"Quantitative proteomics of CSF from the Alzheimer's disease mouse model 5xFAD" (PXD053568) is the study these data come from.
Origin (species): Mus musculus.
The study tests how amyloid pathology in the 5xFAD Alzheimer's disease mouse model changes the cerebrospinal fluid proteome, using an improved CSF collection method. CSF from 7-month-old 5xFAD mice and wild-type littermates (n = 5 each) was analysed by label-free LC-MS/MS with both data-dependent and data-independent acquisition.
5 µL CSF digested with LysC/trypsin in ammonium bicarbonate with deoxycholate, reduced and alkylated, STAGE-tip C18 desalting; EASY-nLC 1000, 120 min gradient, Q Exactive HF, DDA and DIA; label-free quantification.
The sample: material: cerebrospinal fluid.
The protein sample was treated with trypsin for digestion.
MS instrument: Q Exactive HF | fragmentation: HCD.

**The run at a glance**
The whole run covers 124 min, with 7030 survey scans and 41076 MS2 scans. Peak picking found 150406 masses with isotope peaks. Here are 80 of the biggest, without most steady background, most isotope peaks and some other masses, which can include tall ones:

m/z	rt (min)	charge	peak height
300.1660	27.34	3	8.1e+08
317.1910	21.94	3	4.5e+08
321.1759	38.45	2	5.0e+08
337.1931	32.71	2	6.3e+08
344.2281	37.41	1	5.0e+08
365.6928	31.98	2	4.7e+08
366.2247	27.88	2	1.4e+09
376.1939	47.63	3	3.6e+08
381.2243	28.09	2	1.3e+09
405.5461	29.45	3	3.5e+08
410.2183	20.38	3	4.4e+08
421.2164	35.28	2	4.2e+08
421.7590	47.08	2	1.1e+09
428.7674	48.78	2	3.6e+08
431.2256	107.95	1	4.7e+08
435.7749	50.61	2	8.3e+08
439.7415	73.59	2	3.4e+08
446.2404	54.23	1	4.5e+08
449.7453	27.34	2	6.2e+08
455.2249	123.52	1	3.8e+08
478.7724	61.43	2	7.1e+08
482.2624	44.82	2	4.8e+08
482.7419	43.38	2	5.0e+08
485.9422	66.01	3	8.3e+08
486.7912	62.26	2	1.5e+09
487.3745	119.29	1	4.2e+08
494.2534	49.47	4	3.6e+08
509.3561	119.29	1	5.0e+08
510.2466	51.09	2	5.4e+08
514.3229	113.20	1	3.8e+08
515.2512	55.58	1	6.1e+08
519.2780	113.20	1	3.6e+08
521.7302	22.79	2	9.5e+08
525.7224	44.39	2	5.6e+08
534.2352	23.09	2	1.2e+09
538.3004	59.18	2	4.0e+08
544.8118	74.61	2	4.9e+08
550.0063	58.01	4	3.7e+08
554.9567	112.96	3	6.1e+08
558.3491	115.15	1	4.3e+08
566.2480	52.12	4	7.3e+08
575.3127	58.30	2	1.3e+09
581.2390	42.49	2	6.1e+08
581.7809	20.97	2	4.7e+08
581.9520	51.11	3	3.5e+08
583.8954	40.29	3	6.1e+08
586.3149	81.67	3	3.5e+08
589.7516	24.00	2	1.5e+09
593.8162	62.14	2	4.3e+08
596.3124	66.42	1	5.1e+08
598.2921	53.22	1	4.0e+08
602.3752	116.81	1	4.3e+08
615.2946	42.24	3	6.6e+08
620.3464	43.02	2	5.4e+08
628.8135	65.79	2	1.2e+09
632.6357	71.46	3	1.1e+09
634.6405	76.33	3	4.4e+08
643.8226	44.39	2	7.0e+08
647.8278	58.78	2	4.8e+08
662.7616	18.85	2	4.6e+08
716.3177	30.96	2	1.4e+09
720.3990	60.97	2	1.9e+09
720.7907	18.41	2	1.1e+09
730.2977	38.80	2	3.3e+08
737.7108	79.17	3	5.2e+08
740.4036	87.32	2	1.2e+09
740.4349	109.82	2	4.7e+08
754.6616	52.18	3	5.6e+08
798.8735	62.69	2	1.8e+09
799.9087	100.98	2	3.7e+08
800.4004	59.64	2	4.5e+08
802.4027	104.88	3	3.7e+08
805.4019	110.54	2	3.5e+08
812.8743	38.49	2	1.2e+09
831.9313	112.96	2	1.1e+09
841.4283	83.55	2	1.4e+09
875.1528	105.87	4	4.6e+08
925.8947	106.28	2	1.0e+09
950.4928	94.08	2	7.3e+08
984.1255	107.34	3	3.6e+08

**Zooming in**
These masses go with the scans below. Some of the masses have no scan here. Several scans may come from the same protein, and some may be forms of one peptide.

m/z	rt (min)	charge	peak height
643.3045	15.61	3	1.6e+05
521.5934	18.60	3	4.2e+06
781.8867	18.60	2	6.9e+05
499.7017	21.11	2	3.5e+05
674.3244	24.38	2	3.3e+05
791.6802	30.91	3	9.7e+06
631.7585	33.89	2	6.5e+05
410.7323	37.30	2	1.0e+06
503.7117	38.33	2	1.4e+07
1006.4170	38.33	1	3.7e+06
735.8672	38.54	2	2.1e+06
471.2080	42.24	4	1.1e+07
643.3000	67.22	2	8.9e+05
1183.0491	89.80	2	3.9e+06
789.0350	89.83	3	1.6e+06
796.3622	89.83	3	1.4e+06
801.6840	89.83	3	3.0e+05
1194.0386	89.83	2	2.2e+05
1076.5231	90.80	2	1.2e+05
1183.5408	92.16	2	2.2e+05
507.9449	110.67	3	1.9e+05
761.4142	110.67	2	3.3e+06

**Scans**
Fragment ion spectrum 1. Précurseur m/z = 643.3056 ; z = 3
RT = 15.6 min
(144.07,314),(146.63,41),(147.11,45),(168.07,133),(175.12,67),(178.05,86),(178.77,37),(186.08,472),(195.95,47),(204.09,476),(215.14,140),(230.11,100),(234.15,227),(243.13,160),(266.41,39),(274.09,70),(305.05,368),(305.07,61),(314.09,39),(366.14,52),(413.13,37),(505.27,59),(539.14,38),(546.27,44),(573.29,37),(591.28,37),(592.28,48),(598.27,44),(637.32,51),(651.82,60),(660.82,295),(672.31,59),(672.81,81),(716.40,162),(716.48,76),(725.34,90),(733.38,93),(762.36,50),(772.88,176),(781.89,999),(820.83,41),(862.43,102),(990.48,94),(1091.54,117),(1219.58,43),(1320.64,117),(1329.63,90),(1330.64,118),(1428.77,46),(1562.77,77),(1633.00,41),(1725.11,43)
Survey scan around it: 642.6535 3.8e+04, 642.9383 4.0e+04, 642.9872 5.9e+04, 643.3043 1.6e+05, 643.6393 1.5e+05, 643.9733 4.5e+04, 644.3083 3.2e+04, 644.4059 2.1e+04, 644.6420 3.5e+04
Annotation: 144.07 -> oxonium HexNAc fragment, 147.11 -> y1, 168.07 -> oxonium HexNAc-2H2O, 186.08 -> oxonium HexNAc-H2O, 204.09 -> oxonium HexNAc, 215.14 -> a2, 230.11 -> TQ internal, 234.15 -> y2, 243.13 -> b2, 366.14 -> oxonium HexHexNAc, 505.27 -> y4, 546.27 -> y9++, 573.29 -> b5, 651.82 -> y11-H2O++, 660.82 -> y11++, 725.34 -> y12++, 733.38 -> y6, 781.89 -> Y0++, 862.43 -> y7, 990.48 -> y8, 1091.54 -> y9, 1219.58 -> y10, 1320.64 -> y11, 1329.63 -> b11, 1330.64 -> b11 M+1, 1562.77 -> Y0
Candidate: IETQTQEEVRDSK with O-linked sugar of composition HexNAc1Hex1 (+365.132 Da); the site is not settled (90%)

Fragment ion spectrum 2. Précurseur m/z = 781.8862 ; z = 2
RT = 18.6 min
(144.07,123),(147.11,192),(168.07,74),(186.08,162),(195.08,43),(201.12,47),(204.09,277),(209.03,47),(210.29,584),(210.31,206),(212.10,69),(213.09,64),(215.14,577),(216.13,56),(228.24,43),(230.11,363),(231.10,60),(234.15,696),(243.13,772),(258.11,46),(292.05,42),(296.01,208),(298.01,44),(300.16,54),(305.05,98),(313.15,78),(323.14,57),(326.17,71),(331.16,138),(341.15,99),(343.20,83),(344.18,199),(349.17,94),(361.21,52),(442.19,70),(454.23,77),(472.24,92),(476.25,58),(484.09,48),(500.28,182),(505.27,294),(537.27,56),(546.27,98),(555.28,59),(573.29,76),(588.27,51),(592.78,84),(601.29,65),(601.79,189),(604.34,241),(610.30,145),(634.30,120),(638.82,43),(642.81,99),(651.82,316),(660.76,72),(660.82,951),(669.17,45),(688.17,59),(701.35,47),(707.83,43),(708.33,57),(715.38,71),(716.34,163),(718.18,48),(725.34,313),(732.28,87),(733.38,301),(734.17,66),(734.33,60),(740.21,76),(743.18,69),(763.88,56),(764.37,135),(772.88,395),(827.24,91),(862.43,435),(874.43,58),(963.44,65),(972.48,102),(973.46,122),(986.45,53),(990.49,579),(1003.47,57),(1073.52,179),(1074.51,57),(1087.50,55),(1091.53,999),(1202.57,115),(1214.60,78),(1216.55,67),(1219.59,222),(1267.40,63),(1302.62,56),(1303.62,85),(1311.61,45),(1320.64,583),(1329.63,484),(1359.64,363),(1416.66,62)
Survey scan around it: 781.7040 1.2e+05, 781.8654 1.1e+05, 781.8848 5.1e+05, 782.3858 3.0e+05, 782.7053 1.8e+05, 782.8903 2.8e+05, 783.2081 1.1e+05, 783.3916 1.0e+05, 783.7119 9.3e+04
Annotation: 147.11 -> y1, 212.10 -> TQ-H2O internal, 213.09 -> ET-H2O internal, 215.14 -> a2, 216.13 -> y2-H2O, 230.11 -> TQ internal, 231.10 -> ET internal, 234.15 -> y2, 243.13 -> b2, 258.11 -> QE internal, 326.17 -> b3-H2O, 331.16 -> y3-H2O, 344.18 -> b3, 349.17 -> y3, 454.23 -> b4-H2O, 472.24 -> b4, 505.27 -> y4, 537.27 -> y9-H2O++, 546.27 -> y9++, 555.28 -> b5-H2O, 573.29 -> b5, 601.29 -> y10-H2O++, 601.79 -> y10-NH3++, 604.34 -> y5, 610.30 -> y10++, 651.82 -> y11-H2O++, 660.82 -> y11++, 701.35 -> b6, 715.38 -> y6-H2O, 725.34 -> y12++, 733.38 -> y6, 772.88 -> precursor-H2O++, 862.43 -> y7, 972.48 -> y8-H2O, 973.46 -> y8-NH3, 990.49 -> y8, 1073.52 -> y9-H2O, 1074.51 -> y9-NH3, 1091.53 -> y9, 1202.57 -> y10-NH3, 1214.60 -> b10, 1219.59 -> y10, 1302.62 -> y11-H2O, 1303.62 -> y11-NH3, 1311.61 -> b11-H2O, 1320.64 -> y11, 1329.63 -> b11, 1416.66 -> b12
Candidate: IETQTQEEVRDSK (99%)

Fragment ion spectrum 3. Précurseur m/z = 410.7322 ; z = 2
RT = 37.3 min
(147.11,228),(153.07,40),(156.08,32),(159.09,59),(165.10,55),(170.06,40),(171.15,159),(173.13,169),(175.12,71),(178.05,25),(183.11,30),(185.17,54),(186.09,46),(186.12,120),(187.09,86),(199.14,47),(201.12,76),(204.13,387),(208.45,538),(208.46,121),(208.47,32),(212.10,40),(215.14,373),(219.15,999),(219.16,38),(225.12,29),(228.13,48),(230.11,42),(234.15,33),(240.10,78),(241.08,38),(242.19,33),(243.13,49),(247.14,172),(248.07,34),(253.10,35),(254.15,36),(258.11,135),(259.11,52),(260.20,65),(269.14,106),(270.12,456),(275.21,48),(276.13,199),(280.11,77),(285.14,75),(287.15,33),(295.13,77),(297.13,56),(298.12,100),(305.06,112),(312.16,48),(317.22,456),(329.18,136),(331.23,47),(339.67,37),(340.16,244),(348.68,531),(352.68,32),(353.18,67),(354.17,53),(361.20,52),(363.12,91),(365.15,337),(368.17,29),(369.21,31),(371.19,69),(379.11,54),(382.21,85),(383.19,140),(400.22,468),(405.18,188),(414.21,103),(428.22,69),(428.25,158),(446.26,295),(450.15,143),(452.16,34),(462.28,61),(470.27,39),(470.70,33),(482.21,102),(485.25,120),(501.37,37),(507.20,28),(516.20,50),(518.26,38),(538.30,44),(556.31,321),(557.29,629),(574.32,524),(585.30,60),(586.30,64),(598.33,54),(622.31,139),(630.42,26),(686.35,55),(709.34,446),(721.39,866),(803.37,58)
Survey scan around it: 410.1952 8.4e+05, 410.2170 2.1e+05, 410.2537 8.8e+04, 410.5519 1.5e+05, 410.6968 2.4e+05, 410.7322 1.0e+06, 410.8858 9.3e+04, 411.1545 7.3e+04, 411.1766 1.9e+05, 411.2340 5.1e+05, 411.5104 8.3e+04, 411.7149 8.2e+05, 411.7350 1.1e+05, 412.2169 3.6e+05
Annotation: 147.11 -> y1, 186.12 -> y2-H2O, 204.13 -> y2, 219.15 -> a2, 247.14 -> b2, 317.22 -> y3, 352.68 -> y6-NH3++, 353.18 -> QEL-H2O internal, 361.20 -> y6++, 371.19 -> QEL internal, 405.18 -> FQE internal, 428.22 -> QELG internal, 428.25 -> y4-H2O, 446.26 -> y4, 518.26 -> FQEL internal, 556.31 -> y5-H2O, 557.29 -> y5-NH3, 574.32 -> y5, 721.39 -> y6
Candidate: VFQELGK (99%)

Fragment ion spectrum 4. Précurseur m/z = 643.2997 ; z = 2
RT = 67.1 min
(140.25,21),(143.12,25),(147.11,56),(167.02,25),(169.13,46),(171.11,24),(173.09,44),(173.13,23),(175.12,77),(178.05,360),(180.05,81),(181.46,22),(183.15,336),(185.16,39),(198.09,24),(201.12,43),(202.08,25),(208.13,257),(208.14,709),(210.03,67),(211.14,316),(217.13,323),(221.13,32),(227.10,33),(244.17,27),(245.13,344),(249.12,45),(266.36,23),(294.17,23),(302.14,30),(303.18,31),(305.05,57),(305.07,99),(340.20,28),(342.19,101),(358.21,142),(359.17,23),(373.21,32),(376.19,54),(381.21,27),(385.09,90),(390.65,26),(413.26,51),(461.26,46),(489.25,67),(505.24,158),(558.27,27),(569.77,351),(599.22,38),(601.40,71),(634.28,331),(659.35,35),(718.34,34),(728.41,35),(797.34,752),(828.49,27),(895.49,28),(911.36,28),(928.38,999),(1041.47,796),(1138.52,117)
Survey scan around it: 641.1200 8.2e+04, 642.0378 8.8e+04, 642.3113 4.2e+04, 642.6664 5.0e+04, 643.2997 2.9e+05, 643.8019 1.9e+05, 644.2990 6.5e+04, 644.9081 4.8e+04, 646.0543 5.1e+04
Annotation: 175.12 -> y1, 183.15 -> PL-CO internal, 211.14 -> PL internal, 217.13 -> a2, 245.13 -> b2, 340.20 -> b3-H2O, 342.19 -> PLM internal, 358.21 -> b3, 359.17 -> y3-NH3, 376.19 -> y3, 461.26 -> a4, 489.25 -> b4, 505.24 -> y4, 569.77 -> y9++, 634.28 -> y5, 797.34 -> y6, 911.36 -> y7-NH3, 928.38 -> y7, 1041.47 -> y8, 1138.52 -> y9
Candidate: FPLMYEENSR (99%)

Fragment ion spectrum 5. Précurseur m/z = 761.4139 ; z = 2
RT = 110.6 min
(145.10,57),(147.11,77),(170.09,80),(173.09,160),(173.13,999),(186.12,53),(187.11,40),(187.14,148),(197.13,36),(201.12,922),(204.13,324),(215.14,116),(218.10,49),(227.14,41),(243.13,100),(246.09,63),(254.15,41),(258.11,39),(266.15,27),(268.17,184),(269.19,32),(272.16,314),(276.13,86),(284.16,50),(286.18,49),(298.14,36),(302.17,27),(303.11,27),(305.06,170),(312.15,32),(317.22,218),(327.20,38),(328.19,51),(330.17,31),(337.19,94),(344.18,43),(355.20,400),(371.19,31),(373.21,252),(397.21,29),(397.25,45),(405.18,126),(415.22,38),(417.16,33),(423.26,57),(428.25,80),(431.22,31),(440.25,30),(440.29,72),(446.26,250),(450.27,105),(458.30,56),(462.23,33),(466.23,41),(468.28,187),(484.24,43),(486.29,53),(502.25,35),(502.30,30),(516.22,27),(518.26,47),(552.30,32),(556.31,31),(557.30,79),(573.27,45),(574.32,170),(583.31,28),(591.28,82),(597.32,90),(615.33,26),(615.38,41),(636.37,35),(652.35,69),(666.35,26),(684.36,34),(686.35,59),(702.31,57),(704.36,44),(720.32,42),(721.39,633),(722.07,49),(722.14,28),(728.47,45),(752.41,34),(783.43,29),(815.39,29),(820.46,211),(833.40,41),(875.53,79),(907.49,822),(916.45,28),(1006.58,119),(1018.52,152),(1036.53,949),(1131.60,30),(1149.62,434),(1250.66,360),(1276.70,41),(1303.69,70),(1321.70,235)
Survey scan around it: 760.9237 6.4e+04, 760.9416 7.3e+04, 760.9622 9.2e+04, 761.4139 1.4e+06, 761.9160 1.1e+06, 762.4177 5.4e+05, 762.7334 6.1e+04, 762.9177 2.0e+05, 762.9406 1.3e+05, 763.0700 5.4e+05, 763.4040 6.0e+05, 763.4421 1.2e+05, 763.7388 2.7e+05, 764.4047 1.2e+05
Against scan 3, the neutral mass is about 701.36 Da heavier. The peaks in common include scan 3's y1, y2, y3, y4, y5 and y6.
Annotation: 145.10 -> AT-CO internal, 147.11 -> y1, 173.09 -> AT internal, 173.13 -> a2, 186.12 -> y2-H2O, 187.11 -> y2-NH3, 187.14 -> TL-CO internal, 197.13 -> TL-H2O internal, 201.12 -> b2, 204.13 -> y2, 215.14 -> TL internal, 243.13 -> LE internal, 254.15 -> b3-H2O, 258.11 -> QE internal, 268.17 -> LAT-H2O internal, 272.16 -> b3, 276.13 -> FQ internal, 286.18 -> LAT internal, 312.15 -> LES-H2O internal, 317.22 -> y3, 330.17 -> LES internal, 344.18 -> TLE internal, 355.20 -> b4-H2O, 371.19 -> QEL internal, 373.21 -> b4, 405.18 -> FQE internal, 415.22 -> ATLE internal, 428.25 -> y4-H2O, 431.22 -> TLES internal, 446.26 -> y4, 458.30 -> a5, 462.23 -> SVFQ internal, 468.28 -> b5-H2O, 486.29 -> b5, 518.26 -> FQEL internal, 556.31 -> y5-H2O, 557.30 -> y5-NH3, 574.32 -> y5, 597.32 -> b6-H2O, 615.33 -> b6, 652.35 -> y12-H2O++, 684.36 -> b7-H2O, 704.36 -> y6-NH3, 721.39 -> y6, 752.41 -> precursor-H2O++, 783.43 -> b8-H2O, 820.46 -> y7, 907.49 -> y8, 1018.52 -> y9-H2O, 1036.53 -> y9, 1131.60 -> y10-H2O, 1149.62 -> y10, 1250.66 -> y11, 1303.69 -> y12-H2O, 1321.70 -> y12
Candidate: SLATLESVFQELGK (99%)

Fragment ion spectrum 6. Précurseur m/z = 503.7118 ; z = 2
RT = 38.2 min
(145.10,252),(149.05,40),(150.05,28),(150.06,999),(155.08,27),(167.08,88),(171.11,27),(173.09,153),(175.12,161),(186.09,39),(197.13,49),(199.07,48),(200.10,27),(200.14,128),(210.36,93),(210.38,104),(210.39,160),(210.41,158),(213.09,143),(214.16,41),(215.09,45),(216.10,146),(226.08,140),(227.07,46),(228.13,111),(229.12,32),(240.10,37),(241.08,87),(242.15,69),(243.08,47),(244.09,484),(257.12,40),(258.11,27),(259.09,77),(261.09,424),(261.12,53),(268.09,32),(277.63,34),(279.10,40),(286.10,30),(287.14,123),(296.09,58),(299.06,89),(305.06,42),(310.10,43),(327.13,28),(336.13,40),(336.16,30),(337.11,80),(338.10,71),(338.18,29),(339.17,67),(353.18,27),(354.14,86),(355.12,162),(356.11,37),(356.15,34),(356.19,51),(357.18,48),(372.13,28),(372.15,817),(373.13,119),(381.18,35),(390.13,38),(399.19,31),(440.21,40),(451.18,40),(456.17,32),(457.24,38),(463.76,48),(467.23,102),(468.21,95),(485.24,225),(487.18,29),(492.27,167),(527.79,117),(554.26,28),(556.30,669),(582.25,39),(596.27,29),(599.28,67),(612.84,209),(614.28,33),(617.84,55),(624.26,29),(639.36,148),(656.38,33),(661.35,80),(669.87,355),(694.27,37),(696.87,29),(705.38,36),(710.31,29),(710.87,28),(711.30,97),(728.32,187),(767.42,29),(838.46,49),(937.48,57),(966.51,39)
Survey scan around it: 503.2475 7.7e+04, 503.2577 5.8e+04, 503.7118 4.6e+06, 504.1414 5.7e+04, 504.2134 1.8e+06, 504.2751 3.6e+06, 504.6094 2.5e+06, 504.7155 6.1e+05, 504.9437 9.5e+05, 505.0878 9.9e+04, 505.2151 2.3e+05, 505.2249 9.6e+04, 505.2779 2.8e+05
Annotation: 150.06 -> y1, 200.14 -> IN-CO internal, 214.16 -> QI-CO internal, 216.10 -> a2, 226.08 -> b2-H2O, 227.07 -> b2-NH3, 228.13 -> IN internal, 240.10 -> EQ-H2O internal, 241.08 -> EE-H2O internal, 242.15 -> QI internal, 244.09 -> b2, 258.11 -> EQ internal, 259.09 -> EE internal, 261.09 -> y2-H2O, 279.10 -> y2, 339.17 -> INE-H2O internal, 354.14 -> b3-H2O, 355.12 -> b3-NH3, 356.19 -> QIN internal, 357.18 -> INE internal, 372.15 -> b3, 373.13 -> NEE internal, 390.13 -> y3-H2O, 457.24 -> a4, 467.23 -> b4-H2O, 468.21 -> b4-NH3, 485.24 -> b4, 582.25 -> b5-NH3, 599.28 -> b5, 710.31 -> b6-H2O, 711.30 -> b6-NH3, 728.32 -> b6
Candidate: NEQINEEM (99%)

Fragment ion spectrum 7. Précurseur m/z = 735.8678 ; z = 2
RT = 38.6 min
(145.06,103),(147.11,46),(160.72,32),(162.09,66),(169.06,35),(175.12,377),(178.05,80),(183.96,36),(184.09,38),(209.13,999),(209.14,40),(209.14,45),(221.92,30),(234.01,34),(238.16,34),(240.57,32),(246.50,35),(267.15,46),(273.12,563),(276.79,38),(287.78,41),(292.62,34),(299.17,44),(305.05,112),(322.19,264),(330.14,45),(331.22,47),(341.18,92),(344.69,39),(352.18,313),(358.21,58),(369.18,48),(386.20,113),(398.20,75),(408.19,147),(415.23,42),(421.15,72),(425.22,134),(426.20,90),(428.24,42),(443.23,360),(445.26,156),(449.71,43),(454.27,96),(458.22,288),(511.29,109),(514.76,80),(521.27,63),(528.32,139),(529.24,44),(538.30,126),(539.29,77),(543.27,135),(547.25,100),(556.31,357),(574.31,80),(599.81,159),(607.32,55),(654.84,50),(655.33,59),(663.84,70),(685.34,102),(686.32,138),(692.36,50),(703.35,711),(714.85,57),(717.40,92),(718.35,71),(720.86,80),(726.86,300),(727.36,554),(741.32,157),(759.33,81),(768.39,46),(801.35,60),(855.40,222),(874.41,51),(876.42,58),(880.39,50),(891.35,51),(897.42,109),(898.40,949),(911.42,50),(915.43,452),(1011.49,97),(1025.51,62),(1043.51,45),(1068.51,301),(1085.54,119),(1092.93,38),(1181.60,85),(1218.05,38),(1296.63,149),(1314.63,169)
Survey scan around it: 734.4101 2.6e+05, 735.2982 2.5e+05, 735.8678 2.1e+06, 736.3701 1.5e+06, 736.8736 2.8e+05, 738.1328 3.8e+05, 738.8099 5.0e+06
Annotation: 145.06 -> b2, 175.12 -> y1, 273.12 -> b3, 299.17 -> GQL internal, 331.22 -> y2, 358.21 -> a4, 369.18 -> b4-NH3, 386.20 -> b4, 415.23 -> a5, 425.22 -> b5-H2O, 426.20 -> b5-NH3, 428.24 -> y3-NH3, 443.23 -> b5, 445.26 -> y3, 449.71 -> y7-NH3++, 458.22 -> y7++, 514.76 -> y8++, 528.32 -> a6, 529.24 -> EENR internal, 538.30 -> b6-H2O, 539.29 -> b6-NH3, 543.27 -> y9++, 556.31 -> b6, 574.31 -> y4, 599.81 -> y10++, 654.84 -> y11-H2O++, 655.33 -> y11-NH3++, 663.84 -> y11++, 685.34 -> y5-H2O, 686.32 -> y5-NH3, 692.36 -> y12++, 703.35 -> y5, 726.86 -> precursor-H2O++, 727.36 -> precursor-NH3++, 741.32 -> PDEENR internal, 768.39 -> b8, 801.35 -> y6-NH3, 898.40 -> y7-NH3, 915.43 -> y7, 1011.49 -> y8-NH3, 1068.51 -> y9-NH3, 1085.54 -> y9, 1181.60 -> y10-NH3, 1296.63 -> b12
Candidate: SGQLGLPDEENRR (99%)

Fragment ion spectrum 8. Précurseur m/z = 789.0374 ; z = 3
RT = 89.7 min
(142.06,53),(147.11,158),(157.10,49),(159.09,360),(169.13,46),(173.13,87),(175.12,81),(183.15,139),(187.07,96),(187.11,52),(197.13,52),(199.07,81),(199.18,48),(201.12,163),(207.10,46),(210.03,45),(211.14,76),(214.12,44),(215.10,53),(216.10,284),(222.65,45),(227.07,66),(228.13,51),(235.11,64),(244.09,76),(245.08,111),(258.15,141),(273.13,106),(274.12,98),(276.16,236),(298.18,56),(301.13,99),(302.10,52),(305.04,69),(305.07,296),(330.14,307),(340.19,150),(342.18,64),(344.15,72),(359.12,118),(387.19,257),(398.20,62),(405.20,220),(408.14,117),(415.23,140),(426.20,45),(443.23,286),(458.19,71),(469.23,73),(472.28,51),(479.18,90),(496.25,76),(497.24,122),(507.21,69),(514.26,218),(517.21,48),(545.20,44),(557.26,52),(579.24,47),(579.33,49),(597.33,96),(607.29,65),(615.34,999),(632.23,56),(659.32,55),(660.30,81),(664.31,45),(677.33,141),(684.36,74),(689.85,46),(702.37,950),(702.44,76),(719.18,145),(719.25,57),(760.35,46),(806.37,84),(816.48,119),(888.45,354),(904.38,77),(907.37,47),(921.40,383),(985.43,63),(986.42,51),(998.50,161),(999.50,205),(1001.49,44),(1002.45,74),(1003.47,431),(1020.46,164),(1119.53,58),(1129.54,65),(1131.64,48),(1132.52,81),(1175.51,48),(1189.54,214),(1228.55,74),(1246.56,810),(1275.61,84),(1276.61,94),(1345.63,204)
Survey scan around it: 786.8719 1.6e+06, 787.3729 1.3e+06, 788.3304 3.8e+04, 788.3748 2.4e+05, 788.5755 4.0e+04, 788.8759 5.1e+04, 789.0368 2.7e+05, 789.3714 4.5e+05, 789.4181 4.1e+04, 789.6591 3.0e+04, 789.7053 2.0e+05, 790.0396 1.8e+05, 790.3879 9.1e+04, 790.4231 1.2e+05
Annotation: 147.11 -> y1, 157.10 -> VG internal, 159.09 -> imm W, 183.15 -> PI-CO internal, 187.07 -> GE internal, 187.11 -> DV-CO internal, 199.07 -> b2-NH3, 211.14 -> PI internal, 214.12 -> VGG internal, 215.10 -> DV internal, 216.10 -> b2, 227.07 -> ED-H2O internal, 228.13 -> NI internal, 235.11 -> AY internal, 244.09 -> GGE internal, 245.08 -> ED internal, 258.15 -> y2-H2O, 274.12 -> WS internal, 276.16 -> y2, 298.18 -> SPI internal, 302.10 -> GED internal, 330.14 -> b3, 340.19 -> PIE internal, 342.18 -> NNI internal, 344.15 -> EDV internal, 359.12 -> GGED internal, 387.19 -> y3-H2O, 405.20 -> y3, 408.14 -> YED internal, 415.23 -> a4, 426.20 -> b4-NH3, 443.23 -> b4, 479.18 -> AYED internal, 496.25 -> b5-H2O, 497.24 -> b5-NH3, 507.21 -> YEDV internal, 514.26 -> b5, 597.33 -> y5-H2O, 615.34 -> y5, 659.32 -> b6-H2O, 660.30 -> b6-NH3, 664.31 -> y12-H2O++, 677.33 -> b6, 684.36 -> y6-H2O, 702.37 -> y6, 806.37 -> b7, 888.45 -> y7, 904.38 -> b8-NH3, 921.40 -> b8, 1002.45 -> b9-H2O, 1003.47 -> y8, 1020.46 -> b9, 1119.53 -> b10, 1132.52 -> y9, 1189.54 -> y10, 1228.55 -> y11-H2O, 1246.56 -> y11, 1345.63 -> y12
Candidate: TNNIAYEDVVGGEDWSPIEEK (99%)

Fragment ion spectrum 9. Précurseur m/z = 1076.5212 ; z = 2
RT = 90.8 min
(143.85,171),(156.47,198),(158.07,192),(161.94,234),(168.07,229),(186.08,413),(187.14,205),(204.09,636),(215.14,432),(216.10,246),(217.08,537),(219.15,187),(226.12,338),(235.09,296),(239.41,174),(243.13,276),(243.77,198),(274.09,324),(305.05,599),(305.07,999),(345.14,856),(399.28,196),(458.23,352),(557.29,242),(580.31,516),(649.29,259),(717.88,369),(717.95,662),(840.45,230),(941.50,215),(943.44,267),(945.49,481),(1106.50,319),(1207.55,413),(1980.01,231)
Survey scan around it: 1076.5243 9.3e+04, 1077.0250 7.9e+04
Annotation: 216.10 -> b2, 217.08 -> y2-H2O, 235.09 -> y2, 345.14 -> b3, 458.23 -> b4, 557.29 -> b5, 943.44 -> b8, 945.49 -> y9, 1106.50 -> b9, 1207.55 -> b10
Candidate: TNEIVEEQYTPQSLATLES (90%)

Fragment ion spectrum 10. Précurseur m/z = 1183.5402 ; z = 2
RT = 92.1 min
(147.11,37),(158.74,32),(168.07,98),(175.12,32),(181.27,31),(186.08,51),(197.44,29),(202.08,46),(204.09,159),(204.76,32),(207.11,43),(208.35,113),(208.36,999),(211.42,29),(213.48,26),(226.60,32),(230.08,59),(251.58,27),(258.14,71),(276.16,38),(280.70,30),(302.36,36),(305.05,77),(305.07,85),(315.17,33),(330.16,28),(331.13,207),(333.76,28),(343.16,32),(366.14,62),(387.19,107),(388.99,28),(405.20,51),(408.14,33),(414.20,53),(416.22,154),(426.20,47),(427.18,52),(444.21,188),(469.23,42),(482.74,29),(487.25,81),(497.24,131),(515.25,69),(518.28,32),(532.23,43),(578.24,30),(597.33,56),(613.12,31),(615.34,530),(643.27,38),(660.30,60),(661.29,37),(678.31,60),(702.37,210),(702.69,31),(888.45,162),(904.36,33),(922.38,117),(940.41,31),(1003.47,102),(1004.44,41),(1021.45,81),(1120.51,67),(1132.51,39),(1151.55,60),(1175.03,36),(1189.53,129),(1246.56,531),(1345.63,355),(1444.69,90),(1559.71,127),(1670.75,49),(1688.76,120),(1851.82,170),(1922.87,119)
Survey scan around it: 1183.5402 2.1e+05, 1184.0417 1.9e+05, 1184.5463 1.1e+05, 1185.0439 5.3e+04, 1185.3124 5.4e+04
Against scan 8, the neutral mass is about 0.98 Da heavier. Shared peaks include that scan's y5, y6, y7, y8, y9, y10, y11 and y12. Moved by the same mass: that scan's b3 to 331.13, b4 to 444.21, b5 to 515.25, b6 to 678.31, b8 to 922.38.
Annotation: 147.11 -> y1, 202.08 -> N[+0.9840]N-CO internal, 230.08 -> N[+0.9840]N internal, 258.14 -> y2-H2O, 276.16 -> y2, 331.13 -> b3, 343.16 -> N[+0.9840]NI internal, 387.19 -> y3-H2O, 405.20 -> y3, 408.14 -> YED internal, 414.20 -> N[+0.9840]NIA internal, 416.22 -> a4, 426.20 -> b4-H2O, 427.18 -> b4-NH3, 444.21 -> b4, 469.23 -> PIEE internal, 487.25 -> a5, 497.24 -> b5-H2O, 515.25 -> b5, 518.28 -> y4, 597.33 -> y5-H2O, 615.34 -> y5, 660.30 -> b6-H2O, 661.29 -> b6-NH3, 678.31 -> b6, 702.37 -> y6, 888.45 -> y7, 904.36 -> b8-H2O, 922.38 -> b8, 1003.47 -> y8, 1021.45 -> b9, 1120.51 -> b10, 1132.51 -> y9, 1175.03 -> precursor-NH3++, 1189.53 -> y10, 1246.56 -> y11, 1345.63 -> y12, 1444.69 -> y13, 1559.71 -> y14, 1670.75 -> y15-H2O, 1688.76 -> y15, 1851.82 -> y16, 1922.87 -> y17
Candidate: TN[+0.9840]NIAYEDVVGGEDWSPIEEK (80%); TNN[+0.9840]IAYEDVVGGEDWSPIEEK (15%)

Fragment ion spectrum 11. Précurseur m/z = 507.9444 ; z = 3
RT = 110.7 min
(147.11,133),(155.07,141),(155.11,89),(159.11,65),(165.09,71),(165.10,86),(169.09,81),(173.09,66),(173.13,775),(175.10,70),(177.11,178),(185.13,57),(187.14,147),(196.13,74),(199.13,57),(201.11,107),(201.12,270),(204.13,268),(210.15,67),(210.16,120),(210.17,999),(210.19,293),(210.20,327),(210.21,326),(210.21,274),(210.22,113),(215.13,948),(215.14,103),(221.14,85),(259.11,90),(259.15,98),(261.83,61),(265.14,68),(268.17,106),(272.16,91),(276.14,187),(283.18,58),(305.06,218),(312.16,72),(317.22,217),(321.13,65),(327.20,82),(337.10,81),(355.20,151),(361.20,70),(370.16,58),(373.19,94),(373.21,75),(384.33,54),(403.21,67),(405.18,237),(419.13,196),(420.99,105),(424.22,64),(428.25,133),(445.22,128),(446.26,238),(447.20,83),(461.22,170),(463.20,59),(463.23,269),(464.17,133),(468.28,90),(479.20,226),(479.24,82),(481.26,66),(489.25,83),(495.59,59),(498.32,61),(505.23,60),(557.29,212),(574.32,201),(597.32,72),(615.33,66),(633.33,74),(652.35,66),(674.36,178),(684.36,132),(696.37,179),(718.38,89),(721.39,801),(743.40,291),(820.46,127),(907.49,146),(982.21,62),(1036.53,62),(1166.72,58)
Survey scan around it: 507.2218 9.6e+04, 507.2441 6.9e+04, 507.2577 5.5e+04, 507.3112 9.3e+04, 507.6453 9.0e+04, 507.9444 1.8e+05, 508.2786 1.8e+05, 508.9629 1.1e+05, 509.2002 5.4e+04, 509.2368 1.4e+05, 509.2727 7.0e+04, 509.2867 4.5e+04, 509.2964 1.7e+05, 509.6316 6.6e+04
The same neutral mass as scan 5, in a different charge state and at about the same time. Shared peaks include scan 5's y2, y3, y4, y5, y6, y7, y8 and y9.
Annotation: 147.11 -> y1, 159.11 -> y3++, 173.13 -> a2, 201.12 -> b2, 204.13 -> y2, 272.16 -> b3, 317.22 -> y3, 355.20 -> b4-H2O, 361.20 -> y6++, 373.21 -> b4, 405.18 -> FQE internal, 428.25 -> y4-H2O, 446.26 -> y4, 468.28 -> b5-H2O, 557.29 -> y5-NH3, 574.32 -> y5, 597.32 -> b6-H2O, 615.33 -> b6, 652.35 -> y12-H2O++, 684.36 -> b7-H2O, 721.39 -> y6, 820.46 -> y7, 907.49 -> y8, 1036.53 -> y9
Candidate: SLATLESVFQELGK (99%)

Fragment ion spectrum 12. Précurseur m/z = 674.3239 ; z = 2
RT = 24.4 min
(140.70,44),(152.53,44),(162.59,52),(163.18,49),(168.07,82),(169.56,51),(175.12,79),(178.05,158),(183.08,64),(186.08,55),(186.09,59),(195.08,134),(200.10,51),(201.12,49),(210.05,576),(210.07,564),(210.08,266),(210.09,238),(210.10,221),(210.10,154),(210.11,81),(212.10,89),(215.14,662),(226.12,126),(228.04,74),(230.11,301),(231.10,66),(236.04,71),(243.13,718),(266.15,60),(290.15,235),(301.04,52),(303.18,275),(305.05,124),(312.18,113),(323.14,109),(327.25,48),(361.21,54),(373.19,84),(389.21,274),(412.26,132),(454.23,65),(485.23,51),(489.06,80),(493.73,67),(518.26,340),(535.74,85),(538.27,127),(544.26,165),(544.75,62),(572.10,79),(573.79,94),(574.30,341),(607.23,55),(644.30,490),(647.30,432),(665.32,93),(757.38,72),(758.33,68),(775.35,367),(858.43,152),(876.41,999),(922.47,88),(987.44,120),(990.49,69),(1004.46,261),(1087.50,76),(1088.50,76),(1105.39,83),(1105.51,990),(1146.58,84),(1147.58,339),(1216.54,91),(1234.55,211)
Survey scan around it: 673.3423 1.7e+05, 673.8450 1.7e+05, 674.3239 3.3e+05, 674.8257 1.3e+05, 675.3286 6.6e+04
Compared with scan 2, this peptide measures about 215.12 Da lighter. The peaks in common include scan 2's b2. Shifted by that mass: scan 2's y4 to 290.15 (y2 here), y5 to 389.21 (y3 here), y6 to 518.26 (y4 here), y7 to 647.30 (y5 here), y8 to 775.35 (y6 here).
Annotation: 212.10 -> TQ-H2O internal, 215.14 -> a2, 230.11 -> TQ internal, 231.10 -> ET internal, 243.13 -> b2, 290.15 -> y2, 389.21 -> y3, 454.23 -> b4-H2O, 493.73 -> y8-H2O++, 518.26 -> y4, 544.26 -> y9-H2O++, 544.75 -> y9-NH3++, 647.30 -> y5, 665.32 -> precursor-H2O++, 758.33 -> y6-NH3, 775.35 -> y6, 876.41 -> y7, 987.44 -> y8-NH3, 1004.46 -> y8, 1087.50 -> y9-H2O, 1088.50 -> y9-NH3, 1105.51 -> y9, 1216.54 -> y10-H2O, 1234.55 -> y10
Candidate: IETQTQEEVRD (99%)

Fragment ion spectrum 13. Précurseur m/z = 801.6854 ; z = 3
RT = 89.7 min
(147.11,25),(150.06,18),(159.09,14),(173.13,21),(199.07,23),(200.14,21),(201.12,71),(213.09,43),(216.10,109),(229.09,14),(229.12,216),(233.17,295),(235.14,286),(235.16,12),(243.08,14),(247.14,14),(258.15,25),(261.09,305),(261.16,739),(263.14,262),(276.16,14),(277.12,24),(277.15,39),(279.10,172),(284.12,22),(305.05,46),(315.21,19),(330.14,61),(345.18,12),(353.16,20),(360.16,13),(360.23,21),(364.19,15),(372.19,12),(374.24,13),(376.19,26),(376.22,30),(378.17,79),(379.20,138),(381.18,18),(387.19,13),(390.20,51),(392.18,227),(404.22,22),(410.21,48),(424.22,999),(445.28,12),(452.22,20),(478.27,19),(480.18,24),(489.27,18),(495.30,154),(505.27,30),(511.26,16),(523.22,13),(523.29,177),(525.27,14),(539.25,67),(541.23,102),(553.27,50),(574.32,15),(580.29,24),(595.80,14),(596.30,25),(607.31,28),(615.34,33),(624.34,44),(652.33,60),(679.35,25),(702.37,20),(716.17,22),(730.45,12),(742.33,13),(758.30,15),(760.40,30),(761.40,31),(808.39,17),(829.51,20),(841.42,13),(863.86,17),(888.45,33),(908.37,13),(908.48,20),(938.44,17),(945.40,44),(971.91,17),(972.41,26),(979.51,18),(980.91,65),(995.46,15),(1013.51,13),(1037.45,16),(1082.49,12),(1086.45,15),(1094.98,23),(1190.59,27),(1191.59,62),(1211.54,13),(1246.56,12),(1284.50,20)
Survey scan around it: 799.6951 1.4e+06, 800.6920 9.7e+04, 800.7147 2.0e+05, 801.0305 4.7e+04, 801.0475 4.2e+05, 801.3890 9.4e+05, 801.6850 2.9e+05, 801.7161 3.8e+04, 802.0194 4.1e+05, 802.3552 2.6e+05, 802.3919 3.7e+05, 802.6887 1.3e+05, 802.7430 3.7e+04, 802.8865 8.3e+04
Annotation: 147.11 -> y1, 159.09 -> imm W, 199.07 -> b2-NH3, 216.10 -> b2, 258.15 -> y2-H2O, 276.16 -> y2, 330.14 -> b3, 387.19 -> y3-H2O, 615.34 -> y5, 702.37 -> y6, 863.86 -> y15++, 888.45 -> y7, 945.40 -> y16++, 971.91 -> y17-H2O++, 972.41 -> y17-NH3++, 980.91 -> y17++, 1037.45 -> y18++, 1284.50 -> y11
Candidate: TNNIAYEDVVGGEDWSPIEEK with a potassium ion in place of a proton (+37.956 Da) (unlocalised) (40%); anything else (60%)

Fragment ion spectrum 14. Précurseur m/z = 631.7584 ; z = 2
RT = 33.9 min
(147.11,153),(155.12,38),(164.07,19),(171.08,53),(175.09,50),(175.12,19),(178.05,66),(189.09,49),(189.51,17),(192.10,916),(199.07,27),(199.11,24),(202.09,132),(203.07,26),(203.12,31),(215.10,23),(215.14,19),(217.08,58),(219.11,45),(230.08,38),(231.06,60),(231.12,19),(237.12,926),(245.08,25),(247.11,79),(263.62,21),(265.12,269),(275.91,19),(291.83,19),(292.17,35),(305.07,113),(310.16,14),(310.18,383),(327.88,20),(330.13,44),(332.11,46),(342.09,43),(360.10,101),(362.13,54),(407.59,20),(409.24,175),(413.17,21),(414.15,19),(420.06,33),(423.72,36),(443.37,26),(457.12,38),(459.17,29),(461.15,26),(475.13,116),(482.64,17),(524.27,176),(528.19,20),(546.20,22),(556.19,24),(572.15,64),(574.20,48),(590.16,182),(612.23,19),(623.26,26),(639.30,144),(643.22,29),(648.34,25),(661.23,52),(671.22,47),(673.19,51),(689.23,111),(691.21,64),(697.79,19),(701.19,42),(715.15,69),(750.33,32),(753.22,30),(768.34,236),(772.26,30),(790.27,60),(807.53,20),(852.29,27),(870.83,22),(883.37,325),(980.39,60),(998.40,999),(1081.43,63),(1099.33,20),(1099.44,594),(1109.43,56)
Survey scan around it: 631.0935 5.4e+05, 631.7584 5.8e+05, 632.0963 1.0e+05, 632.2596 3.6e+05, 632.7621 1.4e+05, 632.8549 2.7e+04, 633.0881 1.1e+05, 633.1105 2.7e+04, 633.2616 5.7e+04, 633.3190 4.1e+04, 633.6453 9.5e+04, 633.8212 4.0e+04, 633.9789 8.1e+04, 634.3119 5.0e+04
Annotation: 147.11 -> y1, 189.09 -> TD-CO internal, 199.07 -> TD-H2O internal, 203.07 -> DD-CO internal, 215.10 -> DV internal, 217.08 -> TD internal, 231.06 -> DD internal, 237.12 -> a2, 245.08 -> DE internal, 247.11 -> b2-H2O, 265.12 -> b2, 292.17 -> y2-H2O, 310.18 -> y2, 330.13 -> DDV internal, 332.11 -> TDD internal, 342.09 -> DDE-H2O internal, 360.10 -> DDE internal, 362.13 -> b3-H2O, 409.24 -> y3, 459.17 -> EDDV internal, 461.15 -> TDDE internal, 475.13 -> DDED internal, 524.27 -> y4, 639.30 -> y5, 750.33 -> y6-H2O, 768.34 -> y6, 883.37 -> y7, 980.39 -> y8-H2O, 998.40 -> y8, 1081.43 -> y9-H2O, 1099.44 -> y9
Candidate: YTDDEDDVYK (99%)

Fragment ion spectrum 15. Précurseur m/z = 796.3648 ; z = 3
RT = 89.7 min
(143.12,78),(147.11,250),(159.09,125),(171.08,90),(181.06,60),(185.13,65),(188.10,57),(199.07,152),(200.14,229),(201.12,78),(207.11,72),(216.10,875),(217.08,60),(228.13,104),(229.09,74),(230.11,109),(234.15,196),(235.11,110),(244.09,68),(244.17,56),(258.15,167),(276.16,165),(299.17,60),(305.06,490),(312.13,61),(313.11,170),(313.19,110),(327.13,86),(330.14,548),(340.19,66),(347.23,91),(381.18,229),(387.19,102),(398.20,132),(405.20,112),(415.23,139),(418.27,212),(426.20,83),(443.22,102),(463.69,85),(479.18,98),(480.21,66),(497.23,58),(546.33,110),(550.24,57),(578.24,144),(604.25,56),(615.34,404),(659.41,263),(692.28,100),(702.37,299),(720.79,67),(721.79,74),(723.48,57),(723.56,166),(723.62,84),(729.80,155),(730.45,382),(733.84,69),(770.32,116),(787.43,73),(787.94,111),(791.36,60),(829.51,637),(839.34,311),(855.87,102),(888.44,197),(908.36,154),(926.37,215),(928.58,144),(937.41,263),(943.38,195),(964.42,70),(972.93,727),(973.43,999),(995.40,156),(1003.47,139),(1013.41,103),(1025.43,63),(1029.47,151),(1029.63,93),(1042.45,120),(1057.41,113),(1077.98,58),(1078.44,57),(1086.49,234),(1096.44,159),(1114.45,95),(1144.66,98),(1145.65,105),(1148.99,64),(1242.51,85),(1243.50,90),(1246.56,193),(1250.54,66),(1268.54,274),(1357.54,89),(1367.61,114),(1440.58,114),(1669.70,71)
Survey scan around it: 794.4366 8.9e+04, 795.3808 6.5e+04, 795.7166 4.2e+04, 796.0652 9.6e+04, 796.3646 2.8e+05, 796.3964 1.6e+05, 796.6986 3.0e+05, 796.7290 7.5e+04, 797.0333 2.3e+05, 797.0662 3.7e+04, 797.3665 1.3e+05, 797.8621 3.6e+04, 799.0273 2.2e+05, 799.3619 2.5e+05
Compared with scan 8, this peptide measures about 21.98 Da heavier. Recurring here: scan 8's b4, y1, y2, y3, y5, y6, y7 and y8. Moved by the same mass: scan 8's y11 to 1268.54, y12 to 1367.61.
Annotation: 147.11 -> y1, 159.09 -> imm W, 188.10 -> a2, 199.07 -> b2-NH3, 216.10 -> b2, 258.15 -> y2-H2O, 276.16 -> y2, 299.17 -> NIA internal, 312.13 -> b3-H2O, 313.11 -> b3-NH3, 313.19 -> VVGG internal, 330.14 -> b3, 340.19 -> PIE internal, 387.19 -> y3-H2O, 405.20 -> y3, 415.23 -> a4, 426.20 -> b4-NH3, 443.22 -> b4, 479.18 -> AYED internal, 497.23 -> b5-NH3, 615.34 -> y5, 702.37 -> y6, 733.84 -> y13++, 791.36 -> y14++, 855.87 -> y15++, 888.44 -> y7, 937.41 -> y16++, 964.42 -> y17-NH3++, 972.93 -> y17++, 973.43 -> y17++ M+1, 1003.47 -> y8, 1029.47 -> y18++, 1077.98 -> y19-NH3++, 1086.49 -> y19++, 1250.54 -> y11-H2O, 1268.54 -> y11, 1367.61 -> y12
Candidate: TNNIAYEDVVGGEDWSPIEEK, carrying a sodium ion in place of a proton (+21.982 Da) at an undetermined site (90%)

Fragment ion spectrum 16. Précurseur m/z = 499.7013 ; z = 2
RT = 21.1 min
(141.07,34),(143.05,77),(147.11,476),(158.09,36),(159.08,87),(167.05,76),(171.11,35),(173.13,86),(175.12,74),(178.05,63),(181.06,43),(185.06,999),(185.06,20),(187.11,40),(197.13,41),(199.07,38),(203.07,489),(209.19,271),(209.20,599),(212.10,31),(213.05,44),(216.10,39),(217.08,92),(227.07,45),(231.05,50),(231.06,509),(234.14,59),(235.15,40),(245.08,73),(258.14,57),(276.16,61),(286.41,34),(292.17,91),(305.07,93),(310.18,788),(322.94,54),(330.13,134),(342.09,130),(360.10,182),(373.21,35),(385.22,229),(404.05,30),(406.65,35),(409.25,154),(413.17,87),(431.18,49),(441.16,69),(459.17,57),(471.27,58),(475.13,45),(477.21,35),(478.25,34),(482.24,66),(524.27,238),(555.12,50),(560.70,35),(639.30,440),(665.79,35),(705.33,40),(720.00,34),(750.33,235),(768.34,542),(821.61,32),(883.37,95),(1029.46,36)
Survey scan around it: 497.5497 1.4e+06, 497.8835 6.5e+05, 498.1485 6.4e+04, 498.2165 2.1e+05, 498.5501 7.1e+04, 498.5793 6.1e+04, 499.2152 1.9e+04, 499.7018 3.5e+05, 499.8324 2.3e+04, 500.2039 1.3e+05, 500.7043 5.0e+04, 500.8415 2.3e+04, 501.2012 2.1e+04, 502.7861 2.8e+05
Relative to scan 14, the neutral mass is about 264.11 Da lighter. The peaks in common include that scan's y1, y2, y3, y4, y5, y6 and y7.
Annotation: 147.11 -> y1, 203.07 -> a2, 213.05 -> b2-H2O, 217.08 -> DE-CO internal, 227.07 -> DE-H2O internal, 231.06 -> b2, 245.08 -> DE internal, 292.17 -> y2-H2O, 310.18 -> y2, 330.13 -> DDV internal, 342.09 -> b3-H2O, 360.10 -> b3, 409.25 -> y3, 459.17 -> EDDV internal, 475.13 -> b4, 524.27 -> y4, 639.30 -> y5, 750.33 -> y6-H2O, 768.34 -> y6, 883.37 -> y7
Candidate: DDEDDVYK (99%)

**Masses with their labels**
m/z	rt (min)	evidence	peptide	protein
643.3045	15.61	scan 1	IETQTQEEVRDSK with O-linked sugar of composition HexNAc1Hex1 (+365.132 Da) (unlocalised)	Scg2
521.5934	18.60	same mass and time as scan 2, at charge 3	IETQTQEEVRDSK	Scg2
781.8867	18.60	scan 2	IETQTQEEVRDSK	Scg2
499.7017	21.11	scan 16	DDEDDVYK	Scg2
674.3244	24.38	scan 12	IETQTQEEVRD	Scg2
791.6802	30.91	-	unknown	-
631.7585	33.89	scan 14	YTDDEDDVYK	Scg2
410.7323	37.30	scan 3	VFQELGK	Scg2
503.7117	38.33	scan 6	NEQINEEM	Scg2
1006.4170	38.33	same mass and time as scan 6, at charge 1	NEQINEEM	Scg2
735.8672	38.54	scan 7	SGQLGLPDEENRR	Scg2
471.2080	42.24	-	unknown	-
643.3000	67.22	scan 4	FPLMYEENSR	Scg2
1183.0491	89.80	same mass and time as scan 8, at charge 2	TNNIAYEDVVGGEDWSPIEEK	Scg2
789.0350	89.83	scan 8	TNNIAYEDVVGGEDWSPIEEK	Scg2
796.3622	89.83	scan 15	TNNIAYEDVVGGEDWSPIEEK plus a sodium ion in place of a proton (+21.982 Da), site not determined	Scg2
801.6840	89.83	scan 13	TNNIAYEDVVGGEDWSPIEEK, carrying a potassium ion in place of a proton (+37.956 Da) at an undetermined site (only a guess)	Scg2, if the peptide is right
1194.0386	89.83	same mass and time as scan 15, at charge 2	TNNIAYEDVVGGEDWSPIEEK with a sodium ion in place of a proton (+21.982 Da) (unlocalised)	Scg2
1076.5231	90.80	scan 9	TNEIVEEQYTPQSLATLES	Scg2
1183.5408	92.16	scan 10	TN[+0.9840]NIAYEDVVGGEDWSPIEEK (site uncertain)	Scg2
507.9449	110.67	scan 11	SLATLESVFQELGK	Scg2
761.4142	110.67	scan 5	SLATLESVFQELGK	Scg2

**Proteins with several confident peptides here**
- Scans 1, 2, 3, 4, 5, 6, 7, 8, 9, 10, 11, 12, 14, 15 and 16: 11 peptides of Secretogranin-2 (Scg2, Q03517). These scans cover residues 168-177, 184-209, 228-271, 277-284 and 287-299 of its 617 residues. Scan 13 may belong here too.